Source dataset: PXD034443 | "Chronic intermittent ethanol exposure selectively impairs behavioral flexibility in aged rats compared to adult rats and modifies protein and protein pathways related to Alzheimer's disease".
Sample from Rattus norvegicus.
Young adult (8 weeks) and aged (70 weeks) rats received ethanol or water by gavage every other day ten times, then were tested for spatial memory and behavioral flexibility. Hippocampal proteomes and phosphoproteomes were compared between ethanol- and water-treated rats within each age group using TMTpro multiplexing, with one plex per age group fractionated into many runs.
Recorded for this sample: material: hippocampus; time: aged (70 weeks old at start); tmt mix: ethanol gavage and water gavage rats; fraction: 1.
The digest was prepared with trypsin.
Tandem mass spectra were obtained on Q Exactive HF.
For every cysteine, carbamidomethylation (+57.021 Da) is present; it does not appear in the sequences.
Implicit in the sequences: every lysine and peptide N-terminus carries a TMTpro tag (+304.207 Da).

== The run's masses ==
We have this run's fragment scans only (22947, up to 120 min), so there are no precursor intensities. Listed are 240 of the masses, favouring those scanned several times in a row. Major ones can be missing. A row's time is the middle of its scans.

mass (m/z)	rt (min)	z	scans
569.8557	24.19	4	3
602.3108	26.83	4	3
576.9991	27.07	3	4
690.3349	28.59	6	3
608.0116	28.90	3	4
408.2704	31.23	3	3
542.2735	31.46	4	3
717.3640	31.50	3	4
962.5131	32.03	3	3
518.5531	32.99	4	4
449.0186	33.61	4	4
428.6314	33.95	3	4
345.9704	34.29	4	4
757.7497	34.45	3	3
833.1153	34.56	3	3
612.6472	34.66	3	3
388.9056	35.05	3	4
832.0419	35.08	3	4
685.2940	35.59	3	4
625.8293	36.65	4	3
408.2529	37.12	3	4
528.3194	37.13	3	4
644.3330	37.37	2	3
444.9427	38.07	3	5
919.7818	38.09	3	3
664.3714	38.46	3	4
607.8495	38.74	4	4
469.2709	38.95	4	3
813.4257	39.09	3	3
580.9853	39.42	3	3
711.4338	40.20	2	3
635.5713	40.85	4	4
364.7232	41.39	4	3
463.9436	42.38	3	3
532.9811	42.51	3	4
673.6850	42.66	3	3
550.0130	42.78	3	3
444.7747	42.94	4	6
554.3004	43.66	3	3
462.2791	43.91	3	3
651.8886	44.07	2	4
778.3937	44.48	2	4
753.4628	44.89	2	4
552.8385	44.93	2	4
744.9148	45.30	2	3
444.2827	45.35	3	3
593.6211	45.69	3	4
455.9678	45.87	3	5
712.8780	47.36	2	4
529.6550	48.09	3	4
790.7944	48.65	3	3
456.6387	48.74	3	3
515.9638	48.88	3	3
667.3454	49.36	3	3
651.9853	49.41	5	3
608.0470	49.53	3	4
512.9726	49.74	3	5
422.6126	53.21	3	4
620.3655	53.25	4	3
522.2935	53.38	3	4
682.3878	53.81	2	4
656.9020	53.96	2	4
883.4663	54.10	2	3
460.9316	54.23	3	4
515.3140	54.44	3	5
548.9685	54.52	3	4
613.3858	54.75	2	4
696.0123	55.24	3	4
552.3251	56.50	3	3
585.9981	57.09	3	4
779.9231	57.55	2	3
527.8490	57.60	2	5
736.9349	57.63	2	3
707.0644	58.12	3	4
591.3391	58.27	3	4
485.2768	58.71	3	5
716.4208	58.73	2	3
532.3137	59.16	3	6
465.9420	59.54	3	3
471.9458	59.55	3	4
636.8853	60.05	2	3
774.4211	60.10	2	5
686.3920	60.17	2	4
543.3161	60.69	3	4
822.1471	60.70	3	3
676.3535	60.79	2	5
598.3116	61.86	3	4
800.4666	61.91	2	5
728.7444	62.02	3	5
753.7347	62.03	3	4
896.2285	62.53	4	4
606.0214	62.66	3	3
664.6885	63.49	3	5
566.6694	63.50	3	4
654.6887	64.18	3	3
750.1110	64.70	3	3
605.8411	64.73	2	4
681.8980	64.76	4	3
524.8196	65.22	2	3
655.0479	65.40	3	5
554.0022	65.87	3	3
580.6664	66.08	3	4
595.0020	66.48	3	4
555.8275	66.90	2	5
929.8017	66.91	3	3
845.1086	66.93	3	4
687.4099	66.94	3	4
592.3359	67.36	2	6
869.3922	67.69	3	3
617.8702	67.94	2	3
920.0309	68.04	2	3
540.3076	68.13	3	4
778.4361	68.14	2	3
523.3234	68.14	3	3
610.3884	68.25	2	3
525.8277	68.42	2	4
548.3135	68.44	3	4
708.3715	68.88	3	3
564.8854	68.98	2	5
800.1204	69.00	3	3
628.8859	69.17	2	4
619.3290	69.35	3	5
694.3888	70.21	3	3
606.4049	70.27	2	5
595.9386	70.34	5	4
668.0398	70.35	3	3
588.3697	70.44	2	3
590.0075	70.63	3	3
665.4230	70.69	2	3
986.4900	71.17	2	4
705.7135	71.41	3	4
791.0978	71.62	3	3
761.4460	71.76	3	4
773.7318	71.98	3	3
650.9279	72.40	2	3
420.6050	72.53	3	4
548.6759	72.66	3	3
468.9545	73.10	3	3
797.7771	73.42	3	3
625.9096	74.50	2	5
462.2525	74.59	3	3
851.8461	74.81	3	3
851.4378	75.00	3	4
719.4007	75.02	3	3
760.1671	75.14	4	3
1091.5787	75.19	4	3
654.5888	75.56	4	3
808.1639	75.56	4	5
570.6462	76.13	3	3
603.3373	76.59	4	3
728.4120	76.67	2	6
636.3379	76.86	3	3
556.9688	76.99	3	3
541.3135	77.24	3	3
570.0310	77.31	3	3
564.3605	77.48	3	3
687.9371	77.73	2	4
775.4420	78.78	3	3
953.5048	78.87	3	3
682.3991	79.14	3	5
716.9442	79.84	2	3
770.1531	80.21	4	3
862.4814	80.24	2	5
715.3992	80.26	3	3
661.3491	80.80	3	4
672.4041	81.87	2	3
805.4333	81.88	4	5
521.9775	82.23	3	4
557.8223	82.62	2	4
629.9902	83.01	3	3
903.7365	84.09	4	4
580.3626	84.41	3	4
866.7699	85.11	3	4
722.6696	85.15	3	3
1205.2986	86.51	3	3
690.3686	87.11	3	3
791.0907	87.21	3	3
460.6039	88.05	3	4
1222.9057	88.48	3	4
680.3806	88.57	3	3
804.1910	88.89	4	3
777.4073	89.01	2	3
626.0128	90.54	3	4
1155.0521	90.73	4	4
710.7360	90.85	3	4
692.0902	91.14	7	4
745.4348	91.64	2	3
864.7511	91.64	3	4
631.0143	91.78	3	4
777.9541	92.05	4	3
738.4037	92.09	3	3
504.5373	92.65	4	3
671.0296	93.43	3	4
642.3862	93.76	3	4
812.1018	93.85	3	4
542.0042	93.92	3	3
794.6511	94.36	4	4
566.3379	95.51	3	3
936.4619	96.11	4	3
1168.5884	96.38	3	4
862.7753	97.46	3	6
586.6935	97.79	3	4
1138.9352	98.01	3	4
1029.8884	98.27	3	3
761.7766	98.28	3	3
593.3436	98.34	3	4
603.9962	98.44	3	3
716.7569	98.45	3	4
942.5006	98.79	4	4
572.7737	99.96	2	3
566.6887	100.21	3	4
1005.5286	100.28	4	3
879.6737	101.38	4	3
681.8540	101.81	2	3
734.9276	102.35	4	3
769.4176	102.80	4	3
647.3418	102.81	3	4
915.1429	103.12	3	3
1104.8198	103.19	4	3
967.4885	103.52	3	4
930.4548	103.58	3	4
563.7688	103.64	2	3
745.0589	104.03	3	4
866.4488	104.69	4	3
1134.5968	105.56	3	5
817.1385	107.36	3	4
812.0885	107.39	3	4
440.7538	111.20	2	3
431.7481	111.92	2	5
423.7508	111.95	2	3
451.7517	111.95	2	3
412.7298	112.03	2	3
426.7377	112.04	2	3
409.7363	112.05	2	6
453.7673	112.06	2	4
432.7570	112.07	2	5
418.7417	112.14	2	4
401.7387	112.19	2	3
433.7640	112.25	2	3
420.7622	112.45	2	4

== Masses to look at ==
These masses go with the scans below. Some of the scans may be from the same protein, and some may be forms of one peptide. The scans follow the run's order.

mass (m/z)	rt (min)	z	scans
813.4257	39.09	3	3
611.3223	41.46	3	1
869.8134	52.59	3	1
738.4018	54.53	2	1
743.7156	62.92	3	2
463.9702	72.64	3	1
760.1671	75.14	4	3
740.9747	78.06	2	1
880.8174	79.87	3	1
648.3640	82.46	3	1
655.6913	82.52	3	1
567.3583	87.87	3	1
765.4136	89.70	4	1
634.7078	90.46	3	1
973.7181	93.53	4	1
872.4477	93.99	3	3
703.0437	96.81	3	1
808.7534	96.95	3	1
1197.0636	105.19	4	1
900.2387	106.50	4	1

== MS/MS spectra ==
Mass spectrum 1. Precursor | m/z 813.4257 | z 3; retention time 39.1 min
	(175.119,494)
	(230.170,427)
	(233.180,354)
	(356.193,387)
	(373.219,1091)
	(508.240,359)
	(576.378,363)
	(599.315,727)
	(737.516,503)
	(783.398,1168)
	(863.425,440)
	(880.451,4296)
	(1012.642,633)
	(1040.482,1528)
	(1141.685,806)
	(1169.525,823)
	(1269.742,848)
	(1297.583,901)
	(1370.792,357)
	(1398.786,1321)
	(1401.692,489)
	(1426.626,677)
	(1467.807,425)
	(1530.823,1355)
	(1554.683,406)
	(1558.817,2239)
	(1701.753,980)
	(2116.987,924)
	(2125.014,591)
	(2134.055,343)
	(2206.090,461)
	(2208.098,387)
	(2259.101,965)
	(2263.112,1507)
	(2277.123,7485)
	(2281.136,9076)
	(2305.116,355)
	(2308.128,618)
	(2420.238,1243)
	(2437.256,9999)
Labelled peaks: y_1 at 175.119, y_3-17 at 356.193, y_3 at 373.219, PPSPE internal at 508.240, y_5 at 599.315, b_1 at 737.516, y_7 at 783.398, y_8-17 at 863.425, y_8 at 880.451, b_3 at 1012.642, y_9 at 1040.482, b_4 at 1141.685, y_10 at 1169.525, b_5 at 1269.742, y_11 at 1297.583, a_6 at 1370.792, b_6 at 1398.786, y_12 at 1426.626, a_7 at 1530.823, y_13 at 1554.683, b_7 at 1558.817, y_14 at 1701.753
Proposed peptides:
1) KFQEQECPPSPEPTR | 99%

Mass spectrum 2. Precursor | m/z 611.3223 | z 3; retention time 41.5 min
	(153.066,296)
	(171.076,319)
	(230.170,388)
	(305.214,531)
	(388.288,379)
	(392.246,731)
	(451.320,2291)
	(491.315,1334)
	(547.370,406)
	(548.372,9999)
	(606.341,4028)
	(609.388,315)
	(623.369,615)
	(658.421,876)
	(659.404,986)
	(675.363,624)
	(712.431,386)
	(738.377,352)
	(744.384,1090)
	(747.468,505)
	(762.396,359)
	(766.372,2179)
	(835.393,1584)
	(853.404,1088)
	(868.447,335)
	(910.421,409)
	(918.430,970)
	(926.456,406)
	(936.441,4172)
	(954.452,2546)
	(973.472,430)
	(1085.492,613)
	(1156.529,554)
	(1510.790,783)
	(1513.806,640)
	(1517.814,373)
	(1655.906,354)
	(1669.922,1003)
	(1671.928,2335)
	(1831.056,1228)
Labelled peaks: whole tag at 305.214, b_1 at 392.246, y_1 at 451.320, b_2 at 491.315, y_2 at 548.372, b_3 at 606.341, y_3-18 at 658.421, y_3-17 at 659.404, a_4 at 738.377, y_4 at 747.468, b_4 at 766.372, b_5-18 at 835.393, b_5 at 853.404, a_6 at 926.456, b_6-18 at 936.441, b_6 at 954.452, b_7 at 1085.492, b_8 at 1156.529
Proposed peptides:
1) SVN[Deamidated]CSTMAQPK | 99%

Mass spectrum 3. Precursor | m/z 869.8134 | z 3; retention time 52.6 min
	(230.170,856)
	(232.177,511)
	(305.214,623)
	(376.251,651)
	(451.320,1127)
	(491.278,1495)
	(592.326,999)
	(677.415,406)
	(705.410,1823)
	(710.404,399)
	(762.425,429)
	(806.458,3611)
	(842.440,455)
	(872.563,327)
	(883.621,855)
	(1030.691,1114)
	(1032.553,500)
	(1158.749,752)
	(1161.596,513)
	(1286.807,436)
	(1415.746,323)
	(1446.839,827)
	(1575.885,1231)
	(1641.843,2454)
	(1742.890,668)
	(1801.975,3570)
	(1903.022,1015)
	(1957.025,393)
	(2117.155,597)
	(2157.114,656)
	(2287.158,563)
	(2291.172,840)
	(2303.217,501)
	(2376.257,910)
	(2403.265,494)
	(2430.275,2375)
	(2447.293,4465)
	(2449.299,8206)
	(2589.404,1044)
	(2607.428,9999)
Labelled peaks: whole tag at 305.214, b_1 at 376.251, y_1 at 451.320, b_2 at 491.278, b_3 at 592.326, a_4 at 677.415, b_4 at 705.410, b_5 at 806.458, y_2 at 883.621, y_3 at 1030.691, b_7 at 1032.553, y_4 at 1158.749, b_8 at 1161.596, y_5 at 1286.807, y_6 at 1446.839, y_7 at 1575.885, y_9 at 1801.975, y_10 at 1903.022, y_12 at 2117.155, b_13 at 2157.114, precursor at 2607.428
Proposed peptides:
1) ADTLTPEECQQFKK | 99%

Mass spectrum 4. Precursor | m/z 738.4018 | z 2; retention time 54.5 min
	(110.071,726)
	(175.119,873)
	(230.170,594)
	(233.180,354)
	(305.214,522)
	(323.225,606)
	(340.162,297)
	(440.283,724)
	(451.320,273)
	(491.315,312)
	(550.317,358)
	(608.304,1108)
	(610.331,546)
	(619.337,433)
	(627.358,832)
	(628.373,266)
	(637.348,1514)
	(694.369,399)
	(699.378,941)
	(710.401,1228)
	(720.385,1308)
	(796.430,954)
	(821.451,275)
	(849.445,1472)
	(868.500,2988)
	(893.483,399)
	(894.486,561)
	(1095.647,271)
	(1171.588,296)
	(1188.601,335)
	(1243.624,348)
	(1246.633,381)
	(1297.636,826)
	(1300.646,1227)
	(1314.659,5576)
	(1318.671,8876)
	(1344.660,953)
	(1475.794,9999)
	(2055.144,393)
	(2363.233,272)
Labelled peaks: y_1 at 175.119, whole tag at 305.214, b_3 at 608.304, y_6-17 at 610.331, y_6 at 627.358, a_5 at 821.451, b_5 at 849.445, y_8 at 868.500, b_9 at 1188.601, precursor at 1475.794
Proposed peptides:
1) GMDLQPGNALR | 90%

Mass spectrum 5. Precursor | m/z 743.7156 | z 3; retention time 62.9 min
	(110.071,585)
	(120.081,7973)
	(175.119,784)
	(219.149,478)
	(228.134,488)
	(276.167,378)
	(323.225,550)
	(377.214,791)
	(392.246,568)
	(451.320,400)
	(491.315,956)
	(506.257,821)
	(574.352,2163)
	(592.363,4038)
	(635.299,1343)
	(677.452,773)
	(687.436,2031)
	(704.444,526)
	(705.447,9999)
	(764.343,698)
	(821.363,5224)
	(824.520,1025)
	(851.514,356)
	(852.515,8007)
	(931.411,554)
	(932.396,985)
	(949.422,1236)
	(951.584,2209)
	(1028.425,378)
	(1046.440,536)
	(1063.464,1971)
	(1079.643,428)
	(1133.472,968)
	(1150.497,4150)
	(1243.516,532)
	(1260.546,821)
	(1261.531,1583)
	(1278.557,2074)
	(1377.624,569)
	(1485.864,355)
Labelled peaks: imm. F at 120.081, y_1 at 175.119, VQ internal at 228.134, y_2 at 276.167, y_3 at 377.214, b_1 at 392.246, b_2 at 491.315, y_4 at 506.257, b_3-18 at 574.352, b_3 at 592.363, y_5 at 635.299, a_4 at 677.452, b_4-18 at 687.436, b_4 at 705.447, y_6 at 764.343, y_7 at 821.363, a_5 at 824.520, b_5 at 852.515, y_8-18 at 931.411, y_8-17 at 932.396, y_8 at 949.422, b_6 at 951.584, y_9-17 at 1046.440, y_9 at 1063.464, b_7 at 1079.643, y_10-17 at 1133.472, y_10 at 1150.497, y_11-18 at 1260.546, y_11-17 at 1261.531, y_11 at 1278.557, y_12 at 1377.624
Proposed peptides:
1) SVTLFVQSNQGEEETTR | 99%

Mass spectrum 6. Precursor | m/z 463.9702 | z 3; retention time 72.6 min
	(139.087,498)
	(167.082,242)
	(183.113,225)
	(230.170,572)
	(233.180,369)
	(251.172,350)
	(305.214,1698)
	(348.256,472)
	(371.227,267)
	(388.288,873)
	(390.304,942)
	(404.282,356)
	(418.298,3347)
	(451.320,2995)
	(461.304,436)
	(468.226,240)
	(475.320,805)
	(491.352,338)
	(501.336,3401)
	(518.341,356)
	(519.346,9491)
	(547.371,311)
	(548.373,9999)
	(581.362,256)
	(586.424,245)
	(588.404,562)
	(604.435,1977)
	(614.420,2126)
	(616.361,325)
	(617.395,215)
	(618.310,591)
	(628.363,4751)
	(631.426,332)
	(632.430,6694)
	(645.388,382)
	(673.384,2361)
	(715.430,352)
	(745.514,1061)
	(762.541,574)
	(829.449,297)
Labelled peaks: nothing assigned
Proposed peptides: no peptide assigned

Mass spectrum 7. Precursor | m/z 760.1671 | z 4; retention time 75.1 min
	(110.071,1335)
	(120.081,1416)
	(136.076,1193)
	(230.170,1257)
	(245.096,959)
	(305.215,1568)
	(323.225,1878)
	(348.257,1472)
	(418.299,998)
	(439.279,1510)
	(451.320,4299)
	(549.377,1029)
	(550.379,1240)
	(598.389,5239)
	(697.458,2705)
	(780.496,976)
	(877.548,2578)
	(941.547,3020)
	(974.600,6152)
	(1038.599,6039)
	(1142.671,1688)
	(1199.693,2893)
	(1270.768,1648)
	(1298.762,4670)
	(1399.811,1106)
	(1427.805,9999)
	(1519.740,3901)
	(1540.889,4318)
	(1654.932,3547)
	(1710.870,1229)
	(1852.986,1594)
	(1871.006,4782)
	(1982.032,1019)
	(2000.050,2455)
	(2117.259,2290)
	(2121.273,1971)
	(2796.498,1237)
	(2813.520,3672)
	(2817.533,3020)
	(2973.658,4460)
Labelled peaks: imm. F at 120.081, PM[Oxidation] internal at 245.096, whole tag at 305.215, y_1 at 451.320, y_2 at 598.389, y_3 at 697.458, y_4-64 at 780.496, y_5-64 at 877.548, y_5 at 941.547, y_6-64 at 974.600, y_6 at 1038.599, b_4 at 1142.671, b_5 at 1199.693, a_6 at 1270.768, b_6 at 1298.762, a_7 at 1399.811, b_7 at 1427.805, b_8 at 1540.889, b_9 at 1654.932, b_11-18 at 1852.986, b_11 at 1871.006, b_12-18 at 1982.032, b_12 at 2000.050
Proposed peptides:
1) EKFEGVELNTDEPPM[Oxidation]VFK | 99%

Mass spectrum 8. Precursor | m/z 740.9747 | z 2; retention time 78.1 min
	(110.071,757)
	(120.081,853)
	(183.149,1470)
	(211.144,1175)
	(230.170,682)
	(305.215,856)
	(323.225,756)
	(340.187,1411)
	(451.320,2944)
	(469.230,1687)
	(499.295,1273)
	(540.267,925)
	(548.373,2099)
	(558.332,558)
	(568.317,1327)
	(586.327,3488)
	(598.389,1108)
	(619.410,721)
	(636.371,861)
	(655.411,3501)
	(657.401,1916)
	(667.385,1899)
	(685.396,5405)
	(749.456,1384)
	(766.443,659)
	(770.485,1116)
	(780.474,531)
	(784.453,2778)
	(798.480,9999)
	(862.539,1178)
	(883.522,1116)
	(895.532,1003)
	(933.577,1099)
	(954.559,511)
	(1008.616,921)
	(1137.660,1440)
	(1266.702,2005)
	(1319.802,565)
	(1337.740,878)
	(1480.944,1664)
Labelled peaks: whole tag at 305.215, y_1 at 451.320, y_2 at 548.373, y_3 at 619.410, b_3 at 636.371, b_4 at 749.456, b_5 at 862.539, b_6 at 933.577, precursor at 1480.944
Proposed peptides:
1) SMLLLAPK | 99%
Looks chimeric with: GHSVLPLEEAVEGFK (3+, m/z 740.76): b_2 at 499.295, b_3 at 586.327, y_2 at 598.389, y_3 at 655.411, b_4 at 685.396, y_4 at 784.453, b_5 at 798.480, y_5 at 883.522, b_6 at 895.532, y_6 at 954.559, b_7 at 1008.616, b_8 at 1137.660, b_9 at 1266.702, b_10 at 1337.740

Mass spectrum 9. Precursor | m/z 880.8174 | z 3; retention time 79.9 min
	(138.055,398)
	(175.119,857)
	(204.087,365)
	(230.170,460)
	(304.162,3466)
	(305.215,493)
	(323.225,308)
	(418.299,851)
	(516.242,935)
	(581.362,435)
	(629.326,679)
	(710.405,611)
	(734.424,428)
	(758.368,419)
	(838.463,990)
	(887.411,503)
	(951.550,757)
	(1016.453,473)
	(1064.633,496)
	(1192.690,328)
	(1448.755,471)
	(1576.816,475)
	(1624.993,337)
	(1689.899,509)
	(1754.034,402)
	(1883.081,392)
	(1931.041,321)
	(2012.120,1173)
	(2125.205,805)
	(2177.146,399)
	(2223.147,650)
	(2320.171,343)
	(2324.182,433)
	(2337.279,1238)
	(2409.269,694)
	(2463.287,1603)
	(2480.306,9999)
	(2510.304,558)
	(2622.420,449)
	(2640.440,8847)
Labelled peaks: y_1 at 175.119, y_2 at 304.162, whole tag at 305.215, b_1 at 418.299, y_4 at 516.242, b_2 at 581.362, y_5 at 629.326, b_3 at 710.405, y_6 at 758.368, b_4 at 838.463, y_7 at 887.411, b_5 at 951.550, y_8 at 1016.453, b_6 at 1064.633, b_7 at 1192.690, y_9 at 1448.755, y_10 at 1576.816, b_8 at 1624.993, y_11 at 1689.899, b_9 at 1754.034, b_10 at 1883.081, y_13 at 1931.041, b_11 at 2012.120, b_12 at 2125.205, y_15 at 2223.147, b_14 at 2337.279, precursor at 2640.440
Proposed peptides:
1) LYEQLLQKEEELPDER | 99%

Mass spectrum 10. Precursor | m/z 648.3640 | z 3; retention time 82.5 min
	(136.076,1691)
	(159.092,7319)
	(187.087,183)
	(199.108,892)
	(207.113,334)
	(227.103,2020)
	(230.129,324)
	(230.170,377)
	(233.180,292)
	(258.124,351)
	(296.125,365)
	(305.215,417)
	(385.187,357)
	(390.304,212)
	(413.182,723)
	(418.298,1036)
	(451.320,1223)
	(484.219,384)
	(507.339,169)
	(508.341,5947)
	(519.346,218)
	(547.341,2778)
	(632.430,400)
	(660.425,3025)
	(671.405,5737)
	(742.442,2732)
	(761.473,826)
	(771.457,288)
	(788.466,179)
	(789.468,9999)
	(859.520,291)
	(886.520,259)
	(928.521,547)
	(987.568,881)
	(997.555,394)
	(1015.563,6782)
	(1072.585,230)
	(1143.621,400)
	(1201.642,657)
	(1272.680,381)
Labelled peaks: imm. Y at 136.076, imm. W at 159.092, EP-28 internal at 199.108, EP internal at 227.103, WA-28 internal at 230.129, WA internal at 258.124, whole tag at 305.215, a_1 at 390.304, PEW internal at 413.182, b_1 at 418.298, y_1 at 451.320, PEWA internal at 484.219, y_2 at 508.341, a_2 at 519.346, b_2 at 547.341, a_3 at 632.430, b_3 at 660.425, y_3 at 671.405, y_4 at 742.442, a_4 at 761.473, b_4-18 at 771.457, b_4 at 789.468, b_5 at 886.520, y_5 at 928.521, a_6 at 987.568, b_6-18 at 997.555, b_6 at 1015.563, b_7 at 1201.642, b_8 at 1272.680
Proposed peptides:
1) LEIEPEWAYGK | 99%

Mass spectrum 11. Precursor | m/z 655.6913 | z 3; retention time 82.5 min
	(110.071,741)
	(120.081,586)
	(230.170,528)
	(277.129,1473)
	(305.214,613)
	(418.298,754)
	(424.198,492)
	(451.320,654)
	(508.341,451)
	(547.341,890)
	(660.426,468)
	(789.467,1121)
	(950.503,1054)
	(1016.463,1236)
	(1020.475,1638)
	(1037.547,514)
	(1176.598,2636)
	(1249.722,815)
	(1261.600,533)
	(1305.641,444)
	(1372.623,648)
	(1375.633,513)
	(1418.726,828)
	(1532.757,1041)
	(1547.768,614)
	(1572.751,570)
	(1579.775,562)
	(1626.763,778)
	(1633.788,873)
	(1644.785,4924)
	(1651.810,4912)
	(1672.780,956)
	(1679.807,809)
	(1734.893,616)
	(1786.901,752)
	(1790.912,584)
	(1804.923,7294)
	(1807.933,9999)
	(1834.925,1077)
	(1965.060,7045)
Labelled peaks: nothing assigned
Proposed peptides: unknown

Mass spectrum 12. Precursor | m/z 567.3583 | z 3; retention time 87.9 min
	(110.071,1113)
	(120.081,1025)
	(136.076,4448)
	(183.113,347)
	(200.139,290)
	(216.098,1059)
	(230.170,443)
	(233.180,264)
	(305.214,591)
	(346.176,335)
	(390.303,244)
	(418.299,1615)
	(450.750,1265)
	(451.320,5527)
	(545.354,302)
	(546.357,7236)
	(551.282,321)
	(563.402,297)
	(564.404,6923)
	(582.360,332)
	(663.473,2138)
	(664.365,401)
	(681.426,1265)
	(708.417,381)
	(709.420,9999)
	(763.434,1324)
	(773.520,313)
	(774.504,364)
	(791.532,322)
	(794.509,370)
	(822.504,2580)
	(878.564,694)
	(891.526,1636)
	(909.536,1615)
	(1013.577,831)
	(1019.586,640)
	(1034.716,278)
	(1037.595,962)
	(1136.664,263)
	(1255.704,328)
Labelled peaks: imm. Y at 136.076, SQ internal at 216.098, whole tag at 305.214, a_1 at 390.303, b_1 at 418.299, y_1 at 451.320, b_2 at 546.357, y_2 at 564.404, y_3 at 663.473, a_3 at 681.426, b_3 at 709.420, y_4-18 at 773.520, y_4-17 at 774.504, y_4 at 791.532, a_4 at 794.509, b_4 at 822.504, y_5 at 878.564, b_5-18 at 891.526, b_5 at 909.536, b_6-18 at 1019.586, b_6 at 1037.595, b_7 at 1136.664
Proposed peptides:
1) LQYLSQVLK | 99%

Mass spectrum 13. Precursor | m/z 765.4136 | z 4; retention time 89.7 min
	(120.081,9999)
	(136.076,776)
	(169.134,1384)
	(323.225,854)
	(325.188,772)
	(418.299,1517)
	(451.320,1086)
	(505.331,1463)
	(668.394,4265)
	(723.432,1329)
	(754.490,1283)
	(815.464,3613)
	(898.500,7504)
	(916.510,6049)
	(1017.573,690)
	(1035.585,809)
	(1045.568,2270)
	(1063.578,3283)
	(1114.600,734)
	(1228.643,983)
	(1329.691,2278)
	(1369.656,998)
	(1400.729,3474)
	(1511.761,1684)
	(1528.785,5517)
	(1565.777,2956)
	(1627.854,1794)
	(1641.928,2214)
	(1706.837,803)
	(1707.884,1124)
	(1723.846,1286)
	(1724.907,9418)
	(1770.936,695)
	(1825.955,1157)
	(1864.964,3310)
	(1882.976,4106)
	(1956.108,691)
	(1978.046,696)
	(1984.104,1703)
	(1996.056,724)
Labelled peaks: imm. F at 120.081, imm. Y at 136.076, PVQ internal at 325.188, b_1 at 418.299, b_2 at 505.331, b_3 at 668.394, y_3 at 754.490, b_4 at 815.464, b_5-18 at 898.500, b_5 at 916.510, a_6 at 1035.585, b_6-18 at 1045.568, b_6 at 1063.578, y_6 at 1114.600, y_7 at 1228.643, y_8 at 1329.691, y_9 at 1400.729, y_10-17 at 1511.761, y_10 at 1528.785, y_11 at 1627.854, y_12-17 at 1707.884, y_12 at 1724.907, y_13 at 1825.955, y_14-18 at 1864.964, y_14 at 1882.976, y_15-18 at 1978.046, y_15 at 1996.056
Proposed peptides:
1) ISYFTFIGTPVQATNMNDFKR | 99%

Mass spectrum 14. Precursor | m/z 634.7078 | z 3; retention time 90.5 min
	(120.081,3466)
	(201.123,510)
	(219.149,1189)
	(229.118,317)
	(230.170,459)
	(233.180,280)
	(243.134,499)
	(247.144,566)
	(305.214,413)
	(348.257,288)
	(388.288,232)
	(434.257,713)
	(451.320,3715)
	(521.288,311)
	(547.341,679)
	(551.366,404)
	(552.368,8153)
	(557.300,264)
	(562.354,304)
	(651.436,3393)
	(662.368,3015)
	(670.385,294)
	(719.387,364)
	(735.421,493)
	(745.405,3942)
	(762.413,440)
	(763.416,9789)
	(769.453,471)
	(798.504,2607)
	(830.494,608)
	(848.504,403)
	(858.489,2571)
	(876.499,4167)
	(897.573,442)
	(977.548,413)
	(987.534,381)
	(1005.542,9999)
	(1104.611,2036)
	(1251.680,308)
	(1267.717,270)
Labelled peaks: imm. F at 120.081, VT internal at 201.123, VF-28 internal at 219.149, LD internal at 229.118, IE internal at 243.134, VF internal at 247.144, whole tag at 305.214, b_1 at 434.257, y_1 at 451.320, b_2 at 547.341, y_2 at 552.368, y_3 at 651.436, b_3 at 662.368, a_4 at 735.421, b_4-18 at 745.405, b_4 at 763.416, y_4 at 798.504, a_5 at 848.504, b_5-18 at 858.489, b_5 at 876.499, y_5 at 897.573, a_6 at 977.548, b_6-18 at 987.534, b_6 at 1005.542, b_7 at 1104.611, b_8 at 1251.680
Proposed peptides:
1) ELDTIEVFVTK | 99%

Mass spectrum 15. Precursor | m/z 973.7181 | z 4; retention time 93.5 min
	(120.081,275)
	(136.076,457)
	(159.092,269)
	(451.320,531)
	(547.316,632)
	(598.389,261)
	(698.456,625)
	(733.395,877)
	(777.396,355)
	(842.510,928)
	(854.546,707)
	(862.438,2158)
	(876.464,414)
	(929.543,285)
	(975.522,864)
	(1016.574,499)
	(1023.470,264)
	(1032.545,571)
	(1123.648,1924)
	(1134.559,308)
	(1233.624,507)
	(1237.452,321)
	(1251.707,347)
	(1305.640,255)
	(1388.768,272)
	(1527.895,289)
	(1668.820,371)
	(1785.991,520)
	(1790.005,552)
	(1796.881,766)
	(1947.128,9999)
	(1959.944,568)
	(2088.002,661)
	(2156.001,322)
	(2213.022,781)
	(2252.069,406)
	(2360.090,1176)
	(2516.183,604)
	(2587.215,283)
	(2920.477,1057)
Labelled peaks: imm. F at 120.081, imm. W at 159.092, b_4 at 547.316, y_6 at 698.456, b_5 at 733.395, y_8 at 854.546, b_6 at 862.438, b_7 at 975.522, b_8 at 1032.545, y_11 at 1123.648, y_12 at 1251.707, b_11 at 1305.640, y_13 at 1388.768, y_20 at 2156.001, y_21 at 2213.022, y_22 at 2360.090, y_24 at 2516.183, y_25 at 2587.215
Proposed peptides:
1) GGGAWELGSDAAGVFGGGGCCFEHQPGDGVPLSLLR | 90%

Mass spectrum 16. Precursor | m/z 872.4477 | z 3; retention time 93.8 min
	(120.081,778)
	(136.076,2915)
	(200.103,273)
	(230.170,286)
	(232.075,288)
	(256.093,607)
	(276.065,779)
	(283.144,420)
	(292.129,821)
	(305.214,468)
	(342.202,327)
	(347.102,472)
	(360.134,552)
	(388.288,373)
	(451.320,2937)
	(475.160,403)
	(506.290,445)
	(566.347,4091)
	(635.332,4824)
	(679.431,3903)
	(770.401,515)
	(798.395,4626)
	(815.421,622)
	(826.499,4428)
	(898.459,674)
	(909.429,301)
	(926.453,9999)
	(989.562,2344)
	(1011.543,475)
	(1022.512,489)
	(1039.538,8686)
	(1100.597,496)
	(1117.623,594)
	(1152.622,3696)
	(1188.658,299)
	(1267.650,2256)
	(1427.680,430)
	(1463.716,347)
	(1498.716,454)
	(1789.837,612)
Labelled peaks: imm. F at 120.081, imm. Y at 136.076, AQ internal at 200.103, CA internal at 232.075, DC internal at 276.065, YQ internal at 292.129, whole tag at 305.214, LID internal at 342.202, DCA internal at 347.102, CAQ internal at 360.134, y_1 at 451.320, DCAQ internal at 475.160, b_2 at 506.290, y_2 at 566.347, b_3 at 635.332, y_3 at 679.431, a_4 at 770.401, b_4 at 798.395, y_4 at 826.499, a_5 at 898.459, b_5-17 at 909.429, b_5 at 926.453, y_5 at 989.562, a_6 at 1011.543, b_6-17 at 1022.512, b_6 at 1039.538, y_6-17 at 1100.597, y_6 at 1117.623, b_7 at 1152.622, y_7 at 1188.658, b_8 at 1267.650, b_9 at 1427.680, y_9 at 1463.716, b_10 at 1498.716, b_12 at 1789.837
Proposed peptides:
1) SNEYQLIDCAQYFLDK | 99%

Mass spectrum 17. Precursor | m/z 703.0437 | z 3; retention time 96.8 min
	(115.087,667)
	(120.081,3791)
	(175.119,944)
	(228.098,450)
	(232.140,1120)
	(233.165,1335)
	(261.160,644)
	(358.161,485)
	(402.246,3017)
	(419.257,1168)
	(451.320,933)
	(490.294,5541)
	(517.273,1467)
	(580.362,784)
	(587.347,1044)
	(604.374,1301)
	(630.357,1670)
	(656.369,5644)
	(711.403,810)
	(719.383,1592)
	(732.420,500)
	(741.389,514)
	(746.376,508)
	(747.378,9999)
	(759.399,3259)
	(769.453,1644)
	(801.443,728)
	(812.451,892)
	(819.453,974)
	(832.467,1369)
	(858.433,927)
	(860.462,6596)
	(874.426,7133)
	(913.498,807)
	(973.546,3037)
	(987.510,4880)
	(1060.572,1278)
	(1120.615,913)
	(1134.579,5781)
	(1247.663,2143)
Labelled peaks: imm. F at 120.081, y_1 at 175.119, y_2 at 232.140, LF-28 internal at 233.165, LF internal at 261.160, IDE internal at 358.161, y_4 at 402.246, b_1 at 419.257, b_2 at 490.294, y_5 at 517.273, b_3 at 587.347, y_6 at 630.357, a_4 at 719.383, y_7-18 at 741.389, b_4 at 747.378, y_7 at 759.399, a_5 at 832.467, b_5 at 860.462, y_8 at 874.426, b_6 at 973.546, y_9 at 987.510, b_7 at 1120.615, y_10 at 1134.579, y_11 at 1247.663
Proposed peptides:
1) NAPCILFIDEIDAVGR | 99%

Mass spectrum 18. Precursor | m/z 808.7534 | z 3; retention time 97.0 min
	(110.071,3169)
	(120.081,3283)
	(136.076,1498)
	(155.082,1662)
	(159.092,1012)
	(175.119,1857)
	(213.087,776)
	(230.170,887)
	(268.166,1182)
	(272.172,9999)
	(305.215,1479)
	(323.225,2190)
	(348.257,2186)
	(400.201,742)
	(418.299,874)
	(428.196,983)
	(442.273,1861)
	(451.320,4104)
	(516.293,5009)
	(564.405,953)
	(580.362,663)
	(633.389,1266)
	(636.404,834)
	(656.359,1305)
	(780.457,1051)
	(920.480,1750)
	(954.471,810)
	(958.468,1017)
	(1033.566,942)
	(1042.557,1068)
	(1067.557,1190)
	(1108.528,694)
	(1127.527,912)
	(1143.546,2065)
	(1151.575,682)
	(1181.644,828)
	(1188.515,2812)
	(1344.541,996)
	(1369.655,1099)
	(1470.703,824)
Labelled peaks: imm. H at 110.071, imm. F at 120.081, y_1 at 175.119, whole tag at 305.215, b_1 at 418.299, y_4 at 516.293, b_4 at 633.389, b_5 at 780.457, y_9 at 1108.528
Proposed peptides:
1) LGSAFQAISHAFQMDPPFR | 90%

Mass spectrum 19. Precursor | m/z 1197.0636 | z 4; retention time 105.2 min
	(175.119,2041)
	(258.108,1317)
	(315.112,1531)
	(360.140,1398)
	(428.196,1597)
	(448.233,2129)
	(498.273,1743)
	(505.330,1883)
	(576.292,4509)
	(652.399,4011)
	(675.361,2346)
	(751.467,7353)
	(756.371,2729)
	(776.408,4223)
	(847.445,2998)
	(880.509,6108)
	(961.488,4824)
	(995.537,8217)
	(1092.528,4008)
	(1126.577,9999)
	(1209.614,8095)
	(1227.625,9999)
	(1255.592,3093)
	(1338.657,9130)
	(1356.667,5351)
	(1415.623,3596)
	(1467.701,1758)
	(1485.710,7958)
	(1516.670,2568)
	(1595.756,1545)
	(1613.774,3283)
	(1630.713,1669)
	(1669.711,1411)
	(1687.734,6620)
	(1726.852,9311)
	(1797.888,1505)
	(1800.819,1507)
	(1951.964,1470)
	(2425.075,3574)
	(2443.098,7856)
Labelled peaks: y_1 at 175.119, EQ internal at 258.108, PCG internal at 315.112, TEE internal at 360.140, LPCG internal at 428.196, y_3 at 448.233, b_2 at 505.330, y_4 at 576.292, b_3 at 652.399, y_5 at 675.361, b_4 at 751.467, y_6 at 776.408, y_7 at 847.445, b_5 at 880.509, y_8 at 961.488, b_6 at 995.537, y_9 at 1092.528, b_7 at 1126.577, b_8-18 at 1209.614, b_8 at 1227.625, y_10 at 1255.592, b_9-18 at 1338.657, b_9 at 1356.667, y_11 at 1415.623, b_10-18 at 1467.701, b_10 at 1485.710, y_12 at 1516.670, b_11-18 at 1595.756, b_11 at 1613.774, y_13 at 1630.713, y_14-18 at 1669.711, y_14 at 1687.734, b_12 at 1726.852, b_13 at 1797.888, y_15 at 1800.819, b_15-18 at 1951.964, y_21-18 at 2425.075, y_21 at 2443.098
Proposed peptides:
1) TVFVEDMTEEQLATAMELPCGLTNLGNTCYMNATVQCIR | 99%

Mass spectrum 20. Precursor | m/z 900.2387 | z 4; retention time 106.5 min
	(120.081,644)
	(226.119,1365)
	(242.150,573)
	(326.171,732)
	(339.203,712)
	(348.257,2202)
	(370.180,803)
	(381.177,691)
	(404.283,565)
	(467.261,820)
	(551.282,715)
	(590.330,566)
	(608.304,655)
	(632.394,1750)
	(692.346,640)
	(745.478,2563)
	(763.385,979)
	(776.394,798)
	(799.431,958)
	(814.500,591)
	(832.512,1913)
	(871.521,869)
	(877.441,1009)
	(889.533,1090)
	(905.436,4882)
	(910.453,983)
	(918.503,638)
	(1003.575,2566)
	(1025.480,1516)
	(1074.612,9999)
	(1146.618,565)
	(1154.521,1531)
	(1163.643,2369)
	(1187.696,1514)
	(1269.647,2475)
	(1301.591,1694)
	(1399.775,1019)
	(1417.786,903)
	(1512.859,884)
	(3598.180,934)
Labelled peaks: PQ internal at 226.119, QL internal at 242.150, LPQ internal at 339.203, PPGE internal at 381.177, b_1 at 404.283, PQLQ internal at 467.261, PPGEGL internal at 551.282, PPGLPQ internal at 590.330, b_3 at 632.394, b_4 at 745.478, y_7 at 799.431, b_5-18 at 814.500, b_5 at 832.512, b_6-18 at 871.521, b_6 at 889.533, b_7 at 1003.575, b_8 at 1074.612, y_11-17 at 1146.618, y_11 at 1163.643, b_9 at 1187.696, b_11-18 at 1399.775, b_11 at 1417.786, b_12-18 at 1512.859
Proposed peptides:
1) VLDLSGNALETLPPGEGLGPAEPPGLPQLQSLN | 90%

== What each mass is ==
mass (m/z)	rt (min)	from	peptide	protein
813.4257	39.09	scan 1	KFQEQECPPSPEPTR	Rras2
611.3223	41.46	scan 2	SVN[Deamidated]CSTMAQPK	Septin7
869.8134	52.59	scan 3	ADTLTPEECQQFKK	Septin7
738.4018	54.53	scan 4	GMDLQPGNALR	Lrrc47
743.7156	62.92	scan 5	SVTLFVQSNQGEEETTR	Txnl1
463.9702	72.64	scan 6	no label	-
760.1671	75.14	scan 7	EKFEGVELNTDEPPM[Oxidation]VFK	Usp14
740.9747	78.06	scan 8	SMLLLAPK	Scyl1
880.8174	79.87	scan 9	LYEQLLQKEEELPDER	Ddhd1
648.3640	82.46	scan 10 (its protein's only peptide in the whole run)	LEIEPEWAYGK	Fkbp3 (rests on one peptide)
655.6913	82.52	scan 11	no label	-
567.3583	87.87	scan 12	LQYLSQVLK	Cyp46a1
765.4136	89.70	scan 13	ISYFTFIGTPVQATNMNDFKR	Txnl1
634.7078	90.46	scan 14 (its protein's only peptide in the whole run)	ELDTIEVFVTK	Abhd17a (rests on one peptide)
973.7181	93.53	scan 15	GGGAWELGSDAAGVFGGGGCCFEHQPGDGVPLSLLR	Ddhd1
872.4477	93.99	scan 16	SNEYQLIDCAQYFLDK	Gnas
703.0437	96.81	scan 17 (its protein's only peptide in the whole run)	NAPCILFIDEIDAVGR	Afg3l2 (rests on one peptide)
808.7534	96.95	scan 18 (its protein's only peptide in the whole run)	LGSAFQAISHAFQMDPPFR	Snx33 (rests on one peptide)
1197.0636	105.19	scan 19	TVFVEDMTEEQLATAMELPCGLTNLGNTCYMNATVQCIR	Usp14
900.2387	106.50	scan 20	VLDLSGNALETLPPGEGLGPAEPPGLPQLQSLN	Lrrc47

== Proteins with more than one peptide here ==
- Scans 2 and 3: 2 peptides of Septin-7 (Septin7, Q9WVC0). These scans cover residues 14-24 and 195-208 of its 436 residues.
- Scans 4 and 20: 2 peptides of Leucine rich repeat containing 47 (Lrrc47, F1LT49). These scans cover residues 125-157 and 362-372 of its 601 residues.
- Scans 5 and 13: 2 peptides of Thioredoxin-like protein 1 (Txnl1, Q920J4). These scans cover residues 243-280 of its 289 residues.
- Scans 7 and 19: 2 peptides of Ubiquitin carboxyl-terminal hydrolase (Usp14, Q5U2N2). These scans cover residues 13-30 and 86-124 of its 493 residues.
- Scans 9 and 15: 2 peptides of DDHD domain containing 1 (Ddhd1, A0A8I5ZSB2). These scans cover residues 18-53 and 572-587 of its 917 residues.